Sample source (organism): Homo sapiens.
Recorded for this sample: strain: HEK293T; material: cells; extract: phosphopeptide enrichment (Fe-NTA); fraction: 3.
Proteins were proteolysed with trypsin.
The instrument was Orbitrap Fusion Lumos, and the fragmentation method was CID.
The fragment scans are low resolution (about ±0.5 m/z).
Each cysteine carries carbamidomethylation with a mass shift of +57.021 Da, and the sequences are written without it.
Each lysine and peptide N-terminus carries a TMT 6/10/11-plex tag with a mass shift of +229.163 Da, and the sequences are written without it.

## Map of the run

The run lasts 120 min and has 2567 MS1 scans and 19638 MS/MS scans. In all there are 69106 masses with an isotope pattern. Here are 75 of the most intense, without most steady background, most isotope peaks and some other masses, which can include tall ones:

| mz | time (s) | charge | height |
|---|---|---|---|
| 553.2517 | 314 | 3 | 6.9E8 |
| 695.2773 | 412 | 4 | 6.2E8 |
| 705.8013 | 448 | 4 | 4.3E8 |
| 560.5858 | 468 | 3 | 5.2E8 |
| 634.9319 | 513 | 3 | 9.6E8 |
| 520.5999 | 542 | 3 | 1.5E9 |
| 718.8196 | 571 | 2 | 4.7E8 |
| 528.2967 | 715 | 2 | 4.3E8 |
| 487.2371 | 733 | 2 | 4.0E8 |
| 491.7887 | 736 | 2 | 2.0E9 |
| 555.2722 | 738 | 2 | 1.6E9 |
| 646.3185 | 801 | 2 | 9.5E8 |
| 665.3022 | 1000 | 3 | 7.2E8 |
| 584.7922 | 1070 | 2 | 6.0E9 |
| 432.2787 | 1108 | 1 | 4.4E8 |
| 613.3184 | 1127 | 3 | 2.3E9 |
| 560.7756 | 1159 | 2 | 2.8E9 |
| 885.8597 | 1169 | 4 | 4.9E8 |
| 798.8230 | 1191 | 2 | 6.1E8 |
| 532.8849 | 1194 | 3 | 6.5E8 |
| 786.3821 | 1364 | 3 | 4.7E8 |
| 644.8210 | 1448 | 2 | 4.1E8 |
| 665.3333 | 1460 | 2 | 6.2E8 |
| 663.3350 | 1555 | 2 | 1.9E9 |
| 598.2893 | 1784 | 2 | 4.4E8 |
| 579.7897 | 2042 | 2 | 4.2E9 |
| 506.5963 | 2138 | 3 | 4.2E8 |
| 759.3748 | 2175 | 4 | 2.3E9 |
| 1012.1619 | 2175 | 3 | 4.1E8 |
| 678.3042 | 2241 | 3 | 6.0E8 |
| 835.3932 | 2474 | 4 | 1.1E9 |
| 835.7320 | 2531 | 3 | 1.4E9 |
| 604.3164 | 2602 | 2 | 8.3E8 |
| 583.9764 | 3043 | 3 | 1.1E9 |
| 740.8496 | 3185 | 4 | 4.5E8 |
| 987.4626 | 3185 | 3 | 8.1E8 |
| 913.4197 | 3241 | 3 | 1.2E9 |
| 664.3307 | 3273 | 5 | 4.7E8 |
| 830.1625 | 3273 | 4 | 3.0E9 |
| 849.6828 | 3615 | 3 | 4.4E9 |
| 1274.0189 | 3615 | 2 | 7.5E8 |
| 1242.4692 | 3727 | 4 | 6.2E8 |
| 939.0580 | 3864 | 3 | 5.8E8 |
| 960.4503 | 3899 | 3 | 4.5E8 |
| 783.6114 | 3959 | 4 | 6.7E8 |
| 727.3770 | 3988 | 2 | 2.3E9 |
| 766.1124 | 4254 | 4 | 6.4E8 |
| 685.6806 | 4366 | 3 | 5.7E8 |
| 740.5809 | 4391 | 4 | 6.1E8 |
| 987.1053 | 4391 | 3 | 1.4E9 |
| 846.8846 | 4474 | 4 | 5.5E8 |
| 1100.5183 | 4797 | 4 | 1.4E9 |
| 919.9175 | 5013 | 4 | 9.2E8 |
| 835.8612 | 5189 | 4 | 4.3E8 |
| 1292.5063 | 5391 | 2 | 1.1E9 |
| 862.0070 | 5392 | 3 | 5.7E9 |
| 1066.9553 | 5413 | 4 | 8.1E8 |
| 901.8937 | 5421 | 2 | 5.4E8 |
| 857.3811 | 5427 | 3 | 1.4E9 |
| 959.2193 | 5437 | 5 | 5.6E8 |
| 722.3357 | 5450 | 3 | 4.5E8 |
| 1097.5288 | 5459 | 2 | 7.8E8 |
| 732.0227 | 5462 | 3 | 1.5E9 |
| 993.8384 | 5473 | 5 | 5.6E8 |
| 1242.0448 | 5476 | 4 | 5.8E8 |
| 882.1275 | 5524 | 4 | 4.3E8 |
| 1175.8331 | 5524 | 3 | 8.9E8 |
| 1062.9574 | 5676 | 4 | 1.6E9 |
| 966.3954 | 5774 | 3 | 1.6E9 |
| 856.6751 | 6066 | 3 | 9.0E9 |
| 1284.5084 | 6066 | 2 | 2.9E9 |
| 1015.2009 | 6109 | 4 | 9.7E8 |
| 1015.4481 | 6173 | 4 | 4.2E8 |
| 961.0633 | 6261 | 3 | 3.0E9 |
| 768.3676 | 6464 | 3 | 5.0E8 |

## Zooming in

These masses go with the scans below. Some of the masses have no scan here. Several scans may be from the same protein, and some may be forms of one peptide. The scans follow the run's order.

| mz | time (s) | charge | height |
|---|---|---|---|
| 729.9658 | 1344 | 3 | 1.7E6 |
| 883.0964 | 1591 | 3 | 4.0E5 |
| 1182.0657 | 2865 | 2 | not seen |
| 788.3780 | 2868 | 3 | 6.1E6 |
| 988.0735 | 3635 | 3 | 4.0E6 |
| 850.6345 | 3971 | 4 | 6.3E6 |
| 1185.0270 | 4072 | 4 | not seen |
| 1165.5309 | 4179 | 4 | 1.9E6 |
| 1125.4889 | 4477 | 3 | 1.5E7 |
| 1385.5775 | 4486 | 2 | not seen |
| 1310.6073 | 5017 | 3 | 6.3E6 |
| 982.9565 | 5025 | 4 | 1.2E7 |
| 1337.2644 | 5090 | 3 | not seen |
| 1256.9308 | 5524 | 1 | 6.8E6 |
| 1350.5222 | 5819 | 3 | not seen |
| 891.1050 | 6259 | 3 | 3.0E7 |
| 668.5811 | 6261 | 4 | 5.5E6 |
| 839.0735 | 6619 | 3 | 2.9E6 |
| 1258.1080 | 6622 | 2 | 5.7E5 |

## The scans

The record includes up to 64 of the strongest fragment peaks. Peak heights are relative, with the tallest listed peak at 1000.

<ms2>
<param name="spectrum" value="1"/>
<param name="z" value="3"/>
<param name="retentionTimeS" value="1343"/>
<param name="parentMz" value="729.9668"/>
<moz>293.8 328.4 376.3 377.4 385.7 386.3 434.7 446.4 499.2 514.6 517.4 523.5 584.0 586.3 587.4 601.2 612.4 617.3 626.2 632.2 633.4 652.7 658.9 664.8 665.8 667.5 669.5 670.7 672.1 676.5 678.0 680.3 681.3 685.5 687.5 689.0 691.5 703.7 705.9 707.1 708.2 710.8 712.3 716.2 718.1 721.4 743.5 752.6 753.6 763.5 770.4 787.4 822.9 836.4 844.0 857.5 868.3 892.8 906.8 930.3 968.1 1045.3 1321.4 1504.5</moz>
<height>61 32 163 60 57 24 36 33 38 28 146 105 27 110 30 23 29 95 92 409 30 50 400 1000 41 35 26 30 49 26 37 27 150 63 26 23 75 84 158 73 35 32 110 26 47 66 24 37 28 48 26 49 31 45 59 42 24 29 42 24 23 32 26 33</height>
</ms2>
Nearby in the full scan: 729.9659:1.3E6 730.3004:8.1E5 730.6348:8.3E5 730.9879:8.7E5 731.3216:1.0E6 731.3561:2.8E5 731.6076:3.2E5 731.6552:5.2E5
Top candidate: SEAPNS(ph)S(ph)EEDS(ph)PIK, probability 95%
From: ZZ-type zinc finger-containing protein 3 (ZZZ3, Q8IYH5)
Assigned peaks: 293.8 = y3++, 328.4 = y4-H3PO4++, 376.3 = y1, 446.4 = b2, 517.4 = b3, 586.3 = y3 or a4, 669.5 = b10-H3PO4++, 770.4 = y5-H3PO4, 787.4 = y11-H3PO4++, 822.9 = y12-H3PO4++, 836.4 = y11++, 906.8 = b13++, 1504.5 = b11-H3PO4

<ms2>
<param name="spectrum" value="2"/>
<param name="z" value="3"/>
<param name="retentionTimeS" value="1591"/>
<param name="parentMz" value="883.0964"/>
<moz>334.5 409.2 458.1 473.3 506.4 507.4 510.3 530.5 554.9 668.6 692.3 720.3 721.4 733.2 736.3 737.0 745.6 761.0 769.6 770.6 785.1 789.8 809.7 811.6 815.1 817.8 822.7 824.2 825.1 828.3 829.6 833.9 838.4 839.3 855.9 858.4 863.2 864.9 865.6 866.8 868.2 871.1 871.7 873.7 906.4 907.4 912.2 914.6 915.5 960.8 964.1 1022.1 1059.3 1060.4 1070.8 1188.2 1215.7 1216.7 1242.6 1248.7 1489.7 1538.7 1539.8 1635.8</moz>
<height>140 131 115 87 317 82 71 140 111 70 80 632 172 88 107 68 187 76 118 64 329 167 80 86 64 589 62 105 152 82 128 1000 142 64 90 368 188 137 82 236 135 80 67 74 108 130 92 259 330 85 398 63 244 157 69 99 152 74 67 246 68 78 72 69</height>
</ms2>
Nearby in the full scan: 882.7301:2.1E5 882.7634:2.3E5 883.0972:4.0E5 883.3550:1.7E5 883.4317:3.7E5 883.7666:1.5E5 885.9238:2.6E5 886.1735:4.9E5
Top candidate: unidentified

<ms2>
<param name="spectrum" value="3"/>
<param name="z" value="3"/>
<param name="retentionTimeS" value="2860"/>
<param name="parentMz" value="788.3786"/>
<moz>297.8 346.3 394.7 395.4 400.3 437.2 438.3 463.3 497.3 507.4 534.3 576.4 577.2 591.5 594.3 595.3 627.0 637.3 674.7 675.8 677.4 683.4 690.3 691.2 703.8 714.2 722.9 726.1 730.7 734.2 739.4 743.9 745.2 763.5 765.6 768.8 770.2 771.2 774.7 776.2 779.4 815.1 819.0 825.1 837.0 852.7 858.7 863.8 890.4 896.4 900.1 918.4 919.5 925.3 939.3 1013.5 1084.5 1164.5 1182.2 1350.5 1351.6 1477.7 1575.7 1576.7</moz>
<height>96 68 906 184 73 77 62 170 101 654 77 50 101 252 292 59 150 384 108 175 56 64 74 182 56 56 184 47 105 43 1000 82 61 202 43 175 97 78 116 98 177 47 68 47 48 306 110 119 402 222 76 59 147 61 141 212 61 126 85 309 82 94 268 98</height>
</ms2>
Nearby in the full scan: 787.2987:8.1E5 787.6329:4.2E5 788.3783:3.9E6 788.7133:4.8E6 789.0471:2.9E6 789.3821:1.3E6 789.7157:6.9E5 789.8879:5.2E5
Top candidate: DYEPPS(ph)PSPAPGAPPPPPQR, probability 50%; or DYEPPSPS(ph)PAPGAPPPPPQR, probability 45%
Localization is not certain.
From: Afadin (AFDN, P55196)
Assigned peaks under the best match: 297.8 = y5++, 346.3 = y6++, 394.7 = y7++, 400.3 = y3, 497.3 = y4, 507.4 = y10++, 577.2 = y5-NH3, 591.5 = y12++, 594.3 = y5, 595.3 = y5 iso1, 627.0 = b10-H3PO4++, 637.3 = b3, 675.8 = b10++, 683.4 = y14++, 691.2 = y6, 703.8 = b12-H3PO4++, 734.2 = b4, 739.4 = b13-H3PO4++, 743.9 = b12-H2O++, 779.4 = b13-H2O++, 837.0 = b14++, 863.8 = y17++, 919.5 = y18-H2O++, 1013.5 = y10, 1164.5 = y12-NH3 or b8-H2O, 1350.5 = b10, 1351.6 = b10 iso1, 1477.7 = b13-H3PO4, 1575.7 = b13, 1576.7 = b13 iso1

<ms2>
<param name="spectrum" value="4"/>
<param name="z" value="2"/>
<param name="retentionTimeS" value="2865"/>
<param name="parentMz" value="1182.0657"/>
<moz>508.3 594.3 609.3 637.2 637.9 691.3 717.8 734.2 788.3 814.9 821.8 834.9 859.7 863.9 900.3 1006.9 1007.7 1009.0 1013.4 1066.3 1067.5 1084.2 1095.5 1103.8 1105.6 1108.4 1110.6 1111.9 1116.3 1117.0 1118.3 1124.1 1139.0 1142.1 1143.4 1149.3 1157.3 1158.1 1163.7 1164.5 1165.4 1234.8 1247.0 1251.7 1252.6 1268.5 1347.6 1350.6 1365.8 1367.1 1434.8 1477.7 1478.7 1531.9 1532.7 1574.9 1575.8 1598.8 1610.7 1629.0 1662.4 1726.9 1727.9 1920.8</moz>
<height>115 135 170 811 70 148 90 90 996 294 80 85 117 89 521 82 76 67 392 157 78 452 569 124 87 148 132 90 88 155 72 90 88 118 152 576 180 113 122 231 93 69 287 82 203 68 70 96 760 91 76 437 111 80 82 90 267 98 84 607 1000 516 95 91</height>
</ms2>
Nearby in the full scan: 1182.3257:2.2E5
Top candidate: DYEPPS(ph)PSPAPGAPPPPPQR, probability 99%
From: Afadin (AFDN, P55196)
Assigned peaks: 508.3 = b2, 594.3 = y5, 609.3 = a3, 637.2 = b3, 691.3 = y6, 734.2 = b4, 788.3 = y7, 814.9 = y17-H3PO4++, 863.9 = y17++, 900.3 = b6-H3PO4, 1013.4 = y10, 1084.2 = y11 or b8-H3PO4, 1095.5 = b7, 1164.5 = b8-H2O or y12-NH3, 1252.6 = b10-H3PO4, 1268.5 = y13, 1347.6 = y14-H2O, 1350.6 = b10, 1365.8 = y14, 1434.8 = y15-H3PO4, 1477.7 = b13-H3PO4, 1478.7 = b13-H3PO4 iso1, 1531.9 = y16-H3PO4, 1532.7 = y15, 1575.8 = b13, 1629.0 = y17-H3PO4, 1726.9 = y17, 1727.9 = y17 iso1, 1920.8 = y19-H3PO4

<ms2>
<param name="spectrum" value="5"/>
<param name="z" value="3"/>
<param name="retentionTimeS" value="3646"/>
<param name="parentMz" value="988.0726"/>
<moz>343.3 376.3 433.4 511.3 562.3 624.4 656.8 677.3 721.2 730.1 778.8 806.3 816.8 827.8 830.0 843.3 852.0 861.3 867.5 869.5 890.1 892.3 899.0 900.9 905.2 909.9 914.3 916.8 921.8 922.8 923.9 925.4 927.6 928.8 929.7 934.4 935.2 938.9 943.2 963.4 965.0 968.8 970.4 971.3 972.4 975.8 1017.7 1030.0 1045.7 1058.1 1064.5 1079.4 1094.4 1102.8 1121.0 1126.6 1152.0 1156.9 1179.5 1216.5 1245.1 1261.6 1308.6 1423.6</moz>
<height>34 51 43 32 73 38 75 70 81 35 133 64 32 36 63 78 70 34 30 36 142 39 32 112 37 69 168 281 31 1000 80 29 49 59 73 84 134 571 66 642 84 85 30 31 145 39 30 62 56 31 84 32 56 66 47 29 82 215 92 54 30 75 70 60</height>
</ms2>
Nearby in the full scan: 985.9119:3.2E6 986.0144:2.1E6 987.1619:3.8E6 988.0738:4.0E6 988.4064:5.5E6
Top candidate: LPALS(ph)HS(ph)EGEEDEDEEEDEGK, probability 99%
From: Peregrin (BRPF1, P55201)
Assigned peaks: 343.3 = b1, 376.3 = y1, 433.4 = y2, 511.3 = b3, 562.3 = y3, 624.4 = b4, 656.8 = b10-H3PO4++, 677.3 = y4, 721.2 = b11-H3PO4++, 778.8 = b12-H3PO4++, 806.3 = y5, 827.8 = b12++, 843.3 = b13-H3PO4++, 892.3 = b13++, 900.9 = b14-H3PO4++, 934.4 = y14++, 935.2 = y6, 968.8 = y15-H3PO4++, 1030.0 = b16-H3PO4++, 1064.5 = y7, 1094.4 = b17-H3PO4++, 1121.0 = y17-H3PO4++, 1126.6 = b8-H3PO4, 1152.0 = b18-H3PO4++, 1179.5 = y8, 1216.5 = b19-H3PO4++, 1245.1 = b20-H3PO4++, 1261.6 = y20-H3PO4++, 1308.6 = y9, 1423.6 = y10

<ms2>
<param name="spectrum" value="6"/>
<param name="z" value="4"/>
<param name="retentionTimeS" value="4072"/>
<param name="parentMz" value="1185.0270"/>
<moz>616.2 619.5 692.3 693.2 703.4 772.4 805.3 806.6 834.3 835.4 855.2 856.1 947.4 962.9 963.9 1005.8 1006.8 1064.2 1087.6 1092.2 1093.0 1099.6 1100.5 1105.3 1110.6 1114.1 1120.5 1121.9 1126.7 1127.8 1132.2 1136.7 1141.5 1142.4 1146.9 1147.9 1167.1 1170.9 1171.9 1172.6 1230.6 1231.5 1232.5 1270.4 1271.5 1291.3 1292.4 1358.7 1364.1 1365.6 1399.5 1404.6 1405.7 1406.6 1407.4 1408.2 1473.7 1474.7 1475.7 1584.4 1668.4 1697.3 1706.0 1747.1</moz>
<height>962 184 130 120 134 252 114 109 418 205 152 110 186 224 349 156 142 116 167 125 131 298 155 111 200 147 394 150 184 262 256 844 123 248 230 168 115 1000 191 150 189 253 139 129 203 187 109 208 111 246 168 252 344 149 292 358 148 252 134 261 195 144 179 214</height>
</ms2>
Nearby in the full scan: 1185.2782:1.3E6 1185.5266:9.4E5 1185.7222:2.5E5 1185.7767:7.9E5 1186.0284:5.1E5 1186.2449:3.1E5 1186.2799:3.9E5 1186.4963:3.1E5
Top candidate: ENGQFEENNLS(ph)PNETNATVSDNVSQS(ph)PTNPGEISQNEK, probability 55%; or ENGQFEENNLSPNET(ph)NATVSDNVSQS(ph)PTNPGEISQNEK, probability 10%; or anything else, probability 35%
Localization is not certain.
From: ZZ-type zinc finger-containing protein 3 (ZZZ3, Q8IYH5), if the peptide is right
Assigned peaks under the best match: 616.2 = y9++, 619.5 = y3, 805.3 = b5, 806.6 = y13-H3PO4++, 834.3 = y5, 835.4 = y5 iso1, 947.4 = y6, 963.9 = y16-H3PO4++, 1170.9 = y19++, 1230.6 = y9, 1404.6 = b10, 1407.4 = b23++, 1473.7 = b11-H3PO4, 1697.3 = b28++

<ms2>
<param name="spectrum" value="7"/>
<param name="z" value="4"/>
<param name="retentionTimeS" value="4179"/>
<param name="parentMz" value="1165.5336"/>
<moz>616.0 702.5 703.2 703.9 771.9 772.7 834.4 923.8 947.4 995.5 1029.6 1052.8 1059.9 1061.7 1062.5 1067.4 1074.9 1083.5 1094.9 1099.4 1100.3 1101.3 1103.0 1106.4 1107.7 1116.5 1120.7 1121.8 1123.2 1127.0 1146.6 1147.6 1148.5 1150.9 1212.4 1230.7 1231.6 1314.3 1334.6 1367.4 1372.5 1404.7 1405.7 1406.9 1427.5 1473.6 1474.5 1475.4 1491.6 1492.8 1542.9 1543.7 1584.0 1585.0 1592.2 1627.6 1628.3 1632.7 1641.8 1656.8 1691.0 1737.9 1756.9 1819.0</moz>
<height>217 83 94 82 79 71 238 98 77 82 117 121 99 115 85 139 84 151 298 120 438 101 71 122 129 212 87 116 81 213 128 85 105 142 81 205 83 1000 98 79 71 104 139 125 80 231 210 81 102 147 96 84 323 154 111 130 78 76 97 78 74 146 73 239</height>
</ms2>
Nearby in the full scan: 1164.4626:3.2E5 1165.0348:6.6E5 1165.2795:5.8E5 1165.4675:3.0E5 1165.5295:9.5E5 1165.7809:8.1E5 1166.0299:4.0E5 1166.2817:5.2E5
Top candidate: ENGQFEENNLSPNETNATVSDNVSQS(ph)PTNPGEISQNEK via the M+2 peak, probability 20%; or ENGQFEENNLS(ph)PNETNATVSDNVSQSPTNPGEISQNEK via the M+2 peak, probability 10%; or ENGQFEENNLSPNET(ph)NATVSDNVSQSPTNPGEISQNEK via the M+2 peak, probability 5%; or ENGQFEENNLSPNETNATVSDNVS(ph)QSPTNPGEISQNEK via the M+2 peak, probability 5%; or anything else, probability 60%
Localization is not certain.
From: ZZ-type zinc finger-containing protein 3 (ZZZ3, Q8IYH5), if the peptide is right
Assigned peaks under the best match: 616.0 = y9++, 771.9 = y12++, 834.4 = y5, 947.4 = y6, 1116.5 = y8-NH3, 1121.8 = y19-H3PO4++, 1230.7 = y9, 1231.6 = y9 iso1, 1314.3 = y23-H3PO4++, 1367.4 = b23++, 1404.7 = b10, 1473.6 = b11-H2O, 1474.5 = b11-H2O iso1, 1491.6 = b11, 1542.9 = y12, 1584.0 = y27++, 1627.6 = y28++

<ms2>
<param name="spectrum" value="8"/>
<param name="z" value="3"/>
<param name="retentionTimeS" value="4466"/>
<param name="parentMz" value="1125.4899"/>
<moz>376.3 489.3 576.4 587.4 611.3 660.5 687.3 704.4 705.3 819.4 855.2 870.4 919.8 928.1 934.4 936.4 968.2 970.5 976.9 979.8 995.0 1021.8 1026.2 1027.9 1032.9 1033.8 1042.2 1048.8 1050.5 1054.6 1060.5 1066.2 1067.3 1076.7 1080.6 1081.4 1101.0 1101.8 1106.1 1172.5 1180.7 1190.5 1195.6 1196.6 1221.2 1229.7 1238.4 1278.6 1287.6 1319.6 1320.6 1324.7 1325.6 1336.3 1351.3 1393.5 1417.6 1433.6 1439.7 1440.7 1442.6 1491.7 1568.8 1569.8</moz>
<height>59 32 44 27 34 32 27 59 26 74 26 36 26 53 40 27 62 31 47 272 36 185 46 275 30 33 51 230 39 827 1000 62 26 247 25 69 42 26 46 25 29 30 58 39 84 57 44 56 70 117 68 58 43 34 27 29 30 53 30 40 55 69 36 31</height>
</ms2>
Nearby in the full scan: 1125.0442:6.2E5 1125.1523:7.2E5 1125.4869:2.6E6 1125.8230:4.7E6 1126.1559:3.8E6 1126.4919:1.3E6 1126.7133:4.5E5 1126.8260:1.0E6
Top candidate: KLS(ph)S(ph)S(ph)SEPYEEDEFNDDQSIK, probability 40%; or KLS(ph)S(ph)SS(ph)EPYEEDEFNDDQSIK, probability 25%; or KLS(ph)SS(ph)S(ph)EPYEEDEFNDDQSIK, probability 15%; or KLSS(ph)S(ph)S(ph)EPYEEDEFNDDQSIK, probability 15%
Localization is not certain.
From: SWI/SNF-related matrix-associated actin-dependent regulator of chromatin subfamily A containing DEAD/H box 1 (SMARCAD1, Q9H4L7)
Assigned peaks under the best match: 376.3 = y1, 489.3 = y2, 576.4 = y3, 587.4 = b1, 660.5 = b7-H3PO4++, 704.4 = y4, 705.3 = y4 iso1, 976.9 = b12-H3PO4++, 979.8 = y14++, 1048.8 = y7, 1190.5 = b6-H3PO4, 1195.6 = y8, 1196.6 = y8 iso1, 1221.2 = b15++, 1229.7 = b16-H3PO4++, 1278.6 = b16++, 1319.6 = b7-H3PO4, 1320.6 = b7-H3PO4 iso1, 1324.7 = y9, 1325.6 = y9 iso1, 1351.3 = b18-H3PO4++, 1417.6 = b7, 1439.7 = y10, 1568.8 = y11, 1569.8 = y11 iso1

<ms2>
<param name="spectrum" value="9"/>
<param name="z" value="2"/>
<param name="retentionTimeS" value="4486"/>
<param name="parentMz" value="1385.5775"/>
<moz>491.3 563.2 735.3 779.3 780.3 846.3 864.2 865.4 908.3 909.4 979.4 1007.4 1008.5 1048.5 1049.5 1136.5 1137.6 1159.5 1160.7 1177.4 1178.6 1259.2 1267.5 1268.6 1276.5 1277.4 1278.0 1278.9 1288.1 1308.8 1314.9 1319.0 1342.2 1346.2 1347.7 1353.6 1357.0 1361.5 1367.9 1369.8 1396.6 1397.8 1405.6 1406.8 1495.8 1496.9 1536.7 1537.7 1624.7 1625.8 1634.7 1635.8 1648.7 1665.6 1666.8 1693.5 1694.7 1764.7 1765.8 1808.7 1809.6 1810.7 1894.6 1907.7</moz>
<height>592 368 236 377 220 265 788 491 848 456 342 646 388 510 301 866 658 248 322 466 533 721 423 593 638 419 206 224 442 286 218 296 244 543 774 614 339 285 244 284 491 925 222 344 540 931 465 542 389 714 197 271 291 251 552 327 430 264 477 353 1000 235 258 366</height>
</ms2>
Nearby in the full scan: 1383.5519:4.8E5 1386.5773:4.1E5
Top candidate: FGESEEVEMEVES(ph)DEEDDK, probability 99%
From: Splicing factor 3A subunit 1 (SF3A1, Q15459)
Assigned peaks: 491.3 = y2, 563.2 = b3, 735.3 = y4, 779.3 = b5, 780.3 = b5 iso1, 846.3 = y5-H2O, 864.2 = y5, 865.4 = y5 iso1, 908.3 = b6, 909.4 = b6 iso1, 979.4 = y6, 1007.4 = b7, 1008.5 = b7 iso1, 1048.5 = y7-H3PO4, 1049.5 = y7-H3PO4 iso1, 1136.5 = b8, 1137.6 = b8 iso1, 1177.4 = y8-H3PO4, 1267.5 = b9, 1276.5 = y9-H3PO4, 1277.4 = y9-H3PO4 iso1, 1396.6 = b10, 1405.6 = y10-H3PO4, 1495.8 = b11, 1536.7 = y11-H3PO4, 1537.7 = y11-H3PO4 iso1, 1624.7 = b12, 1634.7 = y11, 1665.6 = y12-H3PO4, 1764.7 = y13-H3PO4, 1808.7 = b14-H3PO4

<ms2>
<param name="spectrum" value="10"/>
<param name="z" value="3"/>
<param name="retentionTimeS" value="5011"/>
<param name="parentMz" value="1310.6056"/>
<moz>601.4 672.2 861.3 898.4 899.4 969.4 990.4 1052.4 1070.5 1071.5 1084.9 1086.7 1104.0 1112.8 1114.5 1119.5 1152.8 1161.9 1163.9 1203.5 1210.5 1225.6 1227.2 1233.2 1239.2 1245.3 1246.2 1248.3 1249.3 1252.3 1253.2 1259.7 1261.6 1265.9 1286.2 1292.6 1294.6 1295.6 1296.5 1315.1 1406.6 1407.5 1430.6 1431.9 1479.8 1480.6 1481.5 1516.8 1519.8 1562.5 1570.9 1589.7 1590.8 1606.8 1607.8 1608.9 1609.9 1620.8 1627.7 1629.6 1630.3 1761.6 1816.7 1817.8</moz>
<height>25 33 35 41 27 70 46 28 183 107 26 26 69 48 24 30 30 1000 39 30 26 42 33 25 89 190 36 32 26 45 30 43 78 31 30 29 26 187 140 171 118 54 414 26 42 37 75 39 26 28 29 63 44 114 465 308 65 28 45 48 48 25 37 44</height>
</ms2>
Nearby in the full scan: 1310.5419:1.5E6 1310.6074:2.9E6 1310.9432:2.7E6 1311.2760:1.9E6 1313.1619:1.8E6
Top candidate: IEEAPEATPQPSQPGPSS(ph)PISLSAEEENAEGEVSR via the M+1 peak, probability 50%; or IEEAPEATPQPSQ(deam)PGPSS(ph)PISLSAEEENAEGEVSR, probability 15%; or IEEAPEATPQ(deam)PSQPGPSS(ph)PISLSAEEENAEGEVSR, probability 15%; or IEEAPEATPQPSQPGPS(ph)SPISLSAEEENAEGEVSR via the M+1 peak, probability 15%
From: SWI/SNF-related matrix-associated actin-dependent regulator of chromatin subfamily A containing DEAD/H box 1 (SMARCAD1, Q9H4L7)
Assigned peaks under the best match: 601.4 = b3, 861.3 = y8, 898.4 = b6, 899.4 = b6 iso1, 969.4 = b7, 990.4 = y9, 1052.4 = b8-H2O, 1070.5 = b8, 1071.5 = b8 iso1, 1119.5 = y10, 1161.9 = b20++ or y22++, 1225.6 = y23++, 1295.6 = b10, 1296.5 = b10 iso1, 1406.6 = y13, 1407.5 = y13 iso1, 1430.6 = y27++, 1479.8 = b12, 1519.8 = y14, 1606.8 = y15, 1607.8 = b13, 1608.9 = b13 iso1, 1816.7 = y17, 1817.8 = y17 iso1

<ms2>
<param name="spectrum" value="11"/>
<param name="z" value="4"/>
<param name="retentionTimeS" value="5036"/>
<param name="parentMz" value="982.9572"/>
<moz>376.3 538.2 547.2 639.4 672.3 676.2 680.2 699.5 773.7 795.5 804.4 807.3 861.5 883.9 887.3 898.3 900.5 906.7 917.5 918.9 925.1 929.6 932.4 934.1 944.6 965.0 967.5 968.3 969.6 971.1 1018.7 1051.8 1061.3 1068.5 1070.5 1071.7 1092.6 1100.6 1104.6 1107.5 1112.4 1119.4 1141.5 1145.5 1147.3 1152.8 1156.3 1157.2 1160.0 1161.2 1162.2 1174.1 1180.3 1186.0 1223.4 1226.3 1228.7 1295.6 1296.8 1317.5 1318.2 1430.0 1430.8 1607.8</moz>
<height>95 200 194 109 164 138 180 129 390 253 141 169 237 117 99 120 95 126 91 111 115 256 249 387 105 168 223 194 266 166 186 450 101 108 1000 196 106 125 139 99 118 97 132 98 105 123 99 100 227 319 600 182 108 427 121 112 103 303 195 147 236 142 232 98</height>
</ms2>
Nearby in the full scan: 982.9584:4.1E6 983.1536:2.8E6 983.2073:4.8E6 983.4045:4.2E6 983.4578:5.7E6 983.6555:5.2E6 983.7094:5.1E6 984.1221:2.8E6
Top candidate: IEEAPEATPQPSQPGPSS(ph)PISLSAEEENAEGEVSR, probability 30%; or IEEAPEATPQPSQPGPSSPISLS(ph)AEEENAEGEVSR, probability 30%; or IEEAPEATPQPSQPGPSSPIS(ph)LSAEEENAEGEVSR, probability 20%; or IEEAPEATPQPSQPGPS(ph)SPISLSAEEENAEGEVSR, probability 5%
Localization is not certain.
From: SWI/SNF-related matrix-associated actin-dependent regulator of chromatin subfamily A containing DEAD/H box 1 (SMARCAD1, Q9H4L7)
Assigned peaks under the best match: 547.2 = y5, 672.3 = b4, 676.2 = y6, 861.5 = y8, 898.3 = b6, 969.6 = b7, 1070.5 = b8, 1071.7 = b8 iso1, 1119.4 = y10, 1161.2 = y22++, 1162.2 = b20++, 1295.6 = b10, 1317.5 = y25++, 1430.0 = y27++, 1607.8 = b13

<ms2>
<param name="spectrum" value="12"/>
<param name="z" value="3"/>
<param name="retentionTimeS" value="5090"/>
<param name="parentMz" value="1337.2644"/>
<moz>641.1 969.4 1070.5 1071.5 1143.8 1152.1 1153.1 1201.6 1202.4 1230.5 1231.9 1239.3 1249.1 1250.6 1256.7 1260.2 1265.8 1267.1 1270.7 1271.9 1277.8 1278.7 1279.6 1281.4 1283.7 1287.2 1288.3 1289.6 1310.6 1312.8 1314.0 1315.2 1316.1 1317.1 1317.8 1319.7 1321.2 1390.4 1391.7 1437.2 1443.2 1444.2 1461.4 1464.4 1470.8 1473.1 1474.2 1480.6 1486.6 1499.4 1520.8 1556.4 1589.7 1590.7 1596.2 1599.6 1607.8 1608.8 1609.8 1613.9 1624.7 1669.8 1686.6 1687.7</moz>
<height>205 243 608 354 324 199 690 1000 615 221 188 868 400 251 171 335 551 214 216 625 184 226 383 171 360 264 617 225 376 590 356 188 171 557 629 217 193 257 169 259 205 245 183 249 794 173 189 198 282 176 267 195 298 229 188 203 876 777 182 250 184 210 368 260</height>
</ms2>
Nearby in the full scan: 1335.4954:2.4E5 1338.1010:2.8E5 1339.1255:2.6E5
Top candidate: IEEAPEATPQPSQPGPSS(ph)PISLS(ph)AEEENAEGEVSR via the M+1 peak, probability 30%; or IEEAPEATPQPSQPGPSS(ph)PISLSAEEENAEGEVS(ph)R via the M+1 peak, probability 20%; or IEEAPEATPQPSQPGPS(ph)SPISLS(ph)AEEENAEGEVSR via the M+1 peak, probability 10%; or IEEAPEATPQPSQPGPSS(ph)PIS(ph)LSAEEENAEGEVSR via the M+1 peak, probability 5%; or anything else, probability 35%
Localization is not certain.
From: SWI/SNF-related matrix-associated actin-dependent regulator of chromatin subfamily A containing DEAD/H box 1 (SMARCAD1, Q9H4L7), if the peptide is right
Assigned peaks under the best match: 969.4 = b7, 1070.5 = b8, 1071.5 = b8 iso1, 1153.1 = y21++, 1201.6 = y22++, 1230.5 = y11-H2O, 1256.7 = y23-H2O++, 1260.2 = y24-H3PO4++, 1265.8 = y23++, 1278.7 = b10-NH3, 1319.7 = y12, 1461.4 = b26-H3PO4++ or y27-H2O++, 1486.6 = y13, 1520.8 = y28++, 1556.4 = y29++, 1589.7 = b13-H2O, 1590.7 = b13-H2O iso1, 1599.6 = y14, 1607.8 = b13, 1608.8 = b13 iso1, 1686.6 = y15, 1687.7 = y15 iso1

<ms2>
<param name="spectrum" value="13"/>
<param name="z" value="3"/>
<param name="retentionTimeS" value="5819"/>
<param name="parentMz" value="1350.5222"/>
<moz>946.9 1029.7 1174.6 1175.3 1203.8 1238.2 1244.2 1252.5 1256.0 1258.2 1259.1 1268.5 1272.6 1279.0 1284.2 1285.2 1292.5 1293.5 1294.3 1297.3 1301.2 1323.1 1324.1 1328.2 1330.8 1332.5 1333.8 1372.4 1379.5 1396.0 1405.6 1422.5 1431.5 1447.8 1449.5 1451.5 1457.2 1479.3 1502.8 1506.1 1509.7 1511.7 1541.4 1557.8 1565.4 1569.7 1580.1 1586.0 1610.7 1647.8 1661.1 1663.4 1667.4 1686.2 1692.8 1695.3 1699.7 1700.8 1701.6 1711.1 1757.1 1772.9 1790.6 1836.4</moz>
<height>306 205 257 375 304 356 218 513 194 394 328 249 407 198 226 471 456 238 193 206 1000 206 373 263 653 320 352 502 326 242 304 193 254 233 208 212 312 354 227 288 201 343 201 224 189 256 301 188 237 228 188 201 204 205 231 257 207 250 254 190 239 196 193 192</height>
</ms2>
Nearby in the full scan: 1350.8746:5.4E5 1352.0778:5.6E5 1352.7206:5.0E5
Top candidate: unknown

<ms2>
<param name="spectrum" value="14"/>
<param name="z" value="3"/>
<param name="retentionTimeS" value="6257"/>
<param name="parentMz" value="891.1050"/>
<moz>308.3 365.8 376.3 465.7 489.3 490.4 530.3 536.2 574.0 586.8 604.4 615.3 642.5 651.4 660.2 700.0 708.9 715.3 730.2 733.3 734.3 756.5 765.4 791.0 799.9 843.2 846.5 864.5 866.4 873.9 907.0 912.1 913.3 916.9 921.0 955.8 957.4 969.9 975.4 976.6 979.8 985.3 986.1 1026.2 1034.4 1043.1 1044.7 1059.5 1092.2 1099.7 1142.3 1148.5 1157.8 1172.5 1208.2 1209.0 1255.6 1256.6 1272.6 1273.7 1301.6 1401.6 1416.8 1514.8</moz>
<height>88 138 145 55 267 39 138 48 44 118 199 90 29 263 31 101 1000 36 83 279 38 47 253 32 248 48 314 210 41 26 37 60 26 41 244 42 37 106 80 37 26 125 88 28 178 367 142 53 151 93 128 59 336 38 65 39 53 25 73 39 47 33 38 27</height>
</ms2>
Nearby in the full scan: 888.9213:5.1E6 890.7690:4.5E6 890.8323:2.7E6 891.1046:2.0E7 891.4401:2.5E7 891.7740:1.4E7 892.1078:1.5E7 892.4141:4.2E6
Top candidate: RNDDISELEDLS(ph)ELEDLK, probability 99%
From: SWI/SNF-related matrix-associated actin-dependent regulator of chromatin subfamily A containing DEAD/H box 1 (SMARCAD1, Q9H4L7)
Assigned peaks: 308.3 = b3++, 365.8 = b4++, 376.3 = y1, 465.7 = b6++, 489.3 = y2, 490.4 = y2 iso1, 530.3 = b7++, 586.8 = b8++, 604.4 = y3, 615.3 = b3, 651.4 = b9++, 700.0 = b10-H2O++, 708.9 = b10++, 730.2 = b4, 733.3 = y4, 734.3 = y4 iso1, 756.5 = b11-H2O++, 765.4 = b11++, 799.9 = b12-H3PO4++, 846.5 = y5, 864.5 = b13-H3PO4++, 921.0 = b14-H3PO4++, 957.4 = y6-H2O, 969.9 = b14++, 975.4 = y6, 976.6 = y6 iso1, 985.3 = b15-H3PO4++, 1034.4 = b15++, 1043.1 = b16-H3PO4++, 1059.5 = b7, 1092.2 = b16++, 1099.7 = b17-H3PO4++, 1148.5 = b17++, 1157.8 = y8-H3PO4, 1172.5 = b8, 1255.6 = y8, 1256.6 = y8 iso1, 1301.6 = b9, 1401.6 = y10-H3PO4, 1416.8 = b10, 1514.8 = y11-H3PO4

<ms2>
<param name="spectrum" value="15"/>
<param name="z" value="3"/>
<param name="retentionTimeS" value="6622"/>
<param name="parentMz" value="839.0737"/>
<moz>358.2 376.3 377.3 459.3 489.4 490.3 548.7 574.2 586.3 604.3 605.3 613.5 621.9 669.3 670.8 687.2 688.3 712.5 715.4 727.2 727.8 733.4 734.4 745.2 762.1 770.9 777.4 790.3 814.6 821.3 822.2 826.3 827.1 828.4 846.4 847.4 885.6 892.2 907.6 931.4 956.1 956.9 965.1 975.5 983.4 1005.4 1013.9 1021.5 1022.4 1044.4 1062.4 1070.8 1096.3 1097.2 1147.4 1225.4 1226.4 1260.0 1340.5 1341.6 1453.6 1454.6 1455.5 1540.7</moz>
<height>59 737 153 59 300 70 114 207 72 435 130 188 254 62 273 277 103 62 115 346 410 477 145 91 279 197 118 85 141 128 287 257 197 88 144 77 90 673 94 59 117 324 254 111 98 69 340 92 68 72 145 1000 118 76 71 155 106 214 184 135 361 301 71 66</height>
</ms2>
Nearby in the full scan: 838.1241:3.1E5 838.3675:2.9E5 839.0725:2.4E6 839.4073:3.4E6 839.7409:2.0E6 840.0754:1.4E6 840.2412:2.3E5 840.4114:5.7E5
Relative to scan 14, the neutral mass is about 156.09 Da lighter. Shared peaks include scan 14's y1, y2, y3, y4, y5 and y6. Moved by the same mass, divided by the ion's charge: scan 14's b3 to 459.3 (b2 here), b4 to 574.2 (b3 here), b14++ to 892.2 (b13++ here), b16++ to 1013.9 (b15++ here), b17++ to 1070.8 (b16++ here).
Top candidate: NDDIS(ph)ELEDLSELEDLK, probability 99%
From: SWI/SNF-related matrix-associated actin-dependent regulator of chromatin subfamily A containing DEAD/H box 1 (SMARCAD1, Q9H4L7)
Assigned peaks: 358.2 = y1-H2O, 376.3 = y1, 377.3 = y1 iso1, 459.3 = b2, 489.4 = y2, 490.3 = y2 iso1, 548.7 = b7++, 574.2 = b3, 586.3 = y3-H2O, 604.3 = y3, 605.3 = y3 iso1, 613.5 = b8++, 621.9 = b9-H3PO4++, 669.3 = b4-H2O, 670.8 = b9++, 687.2 = b4, 688.3 = b4 iso1, 715.4 = y4-H2O, 727.8 = b10++, 733.4 = y4, 734.4 = y4 iso1, 762.1 = b11-H2O++, 770.9 = b11++, 826.3 = b12-H2O++ or a5, 846.4 = y5, 847.4 = y5 iso1, 892.2 = b13++, 907.6 = b14-H3PO4++, 956.9 = b14++, 965.1 = b15-H3PO4++, 975.5 = y6, 983.4 = b6, 1013.9 = b15++, 1021.5 = b16-H3PO4++, 1070.8 = b16++, 1225.4 = b8, 1226.4 = b8 iso1, 1340.5 = b9, 1341.6 = b9 iso1, 1453.6 = b10, 1454.6 = b10 iso1, 1540.7 = b11

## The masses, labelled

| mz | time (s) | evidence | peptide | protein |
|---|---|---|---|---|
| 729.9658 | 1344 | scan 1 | SEAPNS(ph)S(ph)EEDS(ph)PIK | ZZZ3 |
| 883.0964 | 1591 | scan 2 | unlabelled | - |
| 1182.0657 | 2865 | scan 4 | DYEPPS(ph)PSPAPGAPPPPPQR | AFDN |
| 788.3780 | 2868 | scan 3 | DYEPPS(ph)PSPAPGAPPPPPQR (site uncertain) | AFDN |
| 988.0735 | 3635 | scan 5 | LPALS(ph)HS(ph)EGEEDEDEEEDEGK | BRPF1 |
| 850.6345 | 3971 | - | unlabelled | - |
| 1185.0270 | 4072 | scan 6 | ENGQFEENNLS(ph)PNETNATVSDNVSQS(ph)PTNPGEISQNEK (uncertain) | ZZZ3, if the peptide is right |
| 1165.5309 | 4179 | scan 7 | ENGQFEENNLSPNETNATVSDNVSQS(ph)PTNPGEISQNEK via the M+2 peak (only a guess) | ZZZ3, if the peptide is right |
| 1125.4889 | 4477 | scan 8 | KLS(ph)S(ph)S(ph)SEPYEEDEFNDDQSIK (site uncertain) | SMARCAD1 |
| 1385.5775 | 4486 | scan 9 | FGESEEVEMEVES(ph)DEEDDK | SF3A1 |
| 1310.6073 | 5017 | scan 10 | IEEAPEATPQPSQPGPSS(ph)PISLSAEEENAEGEVSR via the M+1 peak (modification uncertain) | SMARCAD1 |
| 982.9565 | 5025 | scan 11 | IEEAPEATPQPSQPGPSS(ph)PISLSAEEENAEGEVSR (site uncertain) | SMARCAD1 |
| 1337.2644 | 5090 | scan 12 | IEEAPEATPQPSQPGPSS(ph)PISLS(ph)AEEENAEGEVSR via the M+1 peak (only a guess) | SMARCAD1, if the peptide is right |
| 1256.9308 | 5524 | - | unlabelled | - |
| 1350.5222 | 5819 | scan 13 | unlabelled | - |
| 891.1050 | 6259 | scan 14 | RNDDISELEDLS(ph)ELEDLK | SMARCAD1 |
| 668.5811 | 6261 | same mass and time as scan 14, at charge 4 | RNDDISELEDLS(ph)ELEDLK | SMARCAD1 |
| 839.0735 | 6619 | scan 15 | NDDIS(ph)ELEDLSELEDLK | SMARCAD1 |
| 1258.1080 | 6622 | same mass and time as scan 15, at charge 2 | NDDIS(ph)ELEDLSELEDLK | SMARCAD1 |

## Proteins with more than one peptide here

- Scans 8, 10, 11, 14 and 15: 4 peptides of SWI/SNF-related matrix-associated actin-dependent regulator of chromatin subfamily A containing DEAD/H box 1 (SMARCAD1, Q9H4L7). These scans cover residues 17-51, 141-158 and 209-229 of its 1026 residues. Scan 12 may belong here too.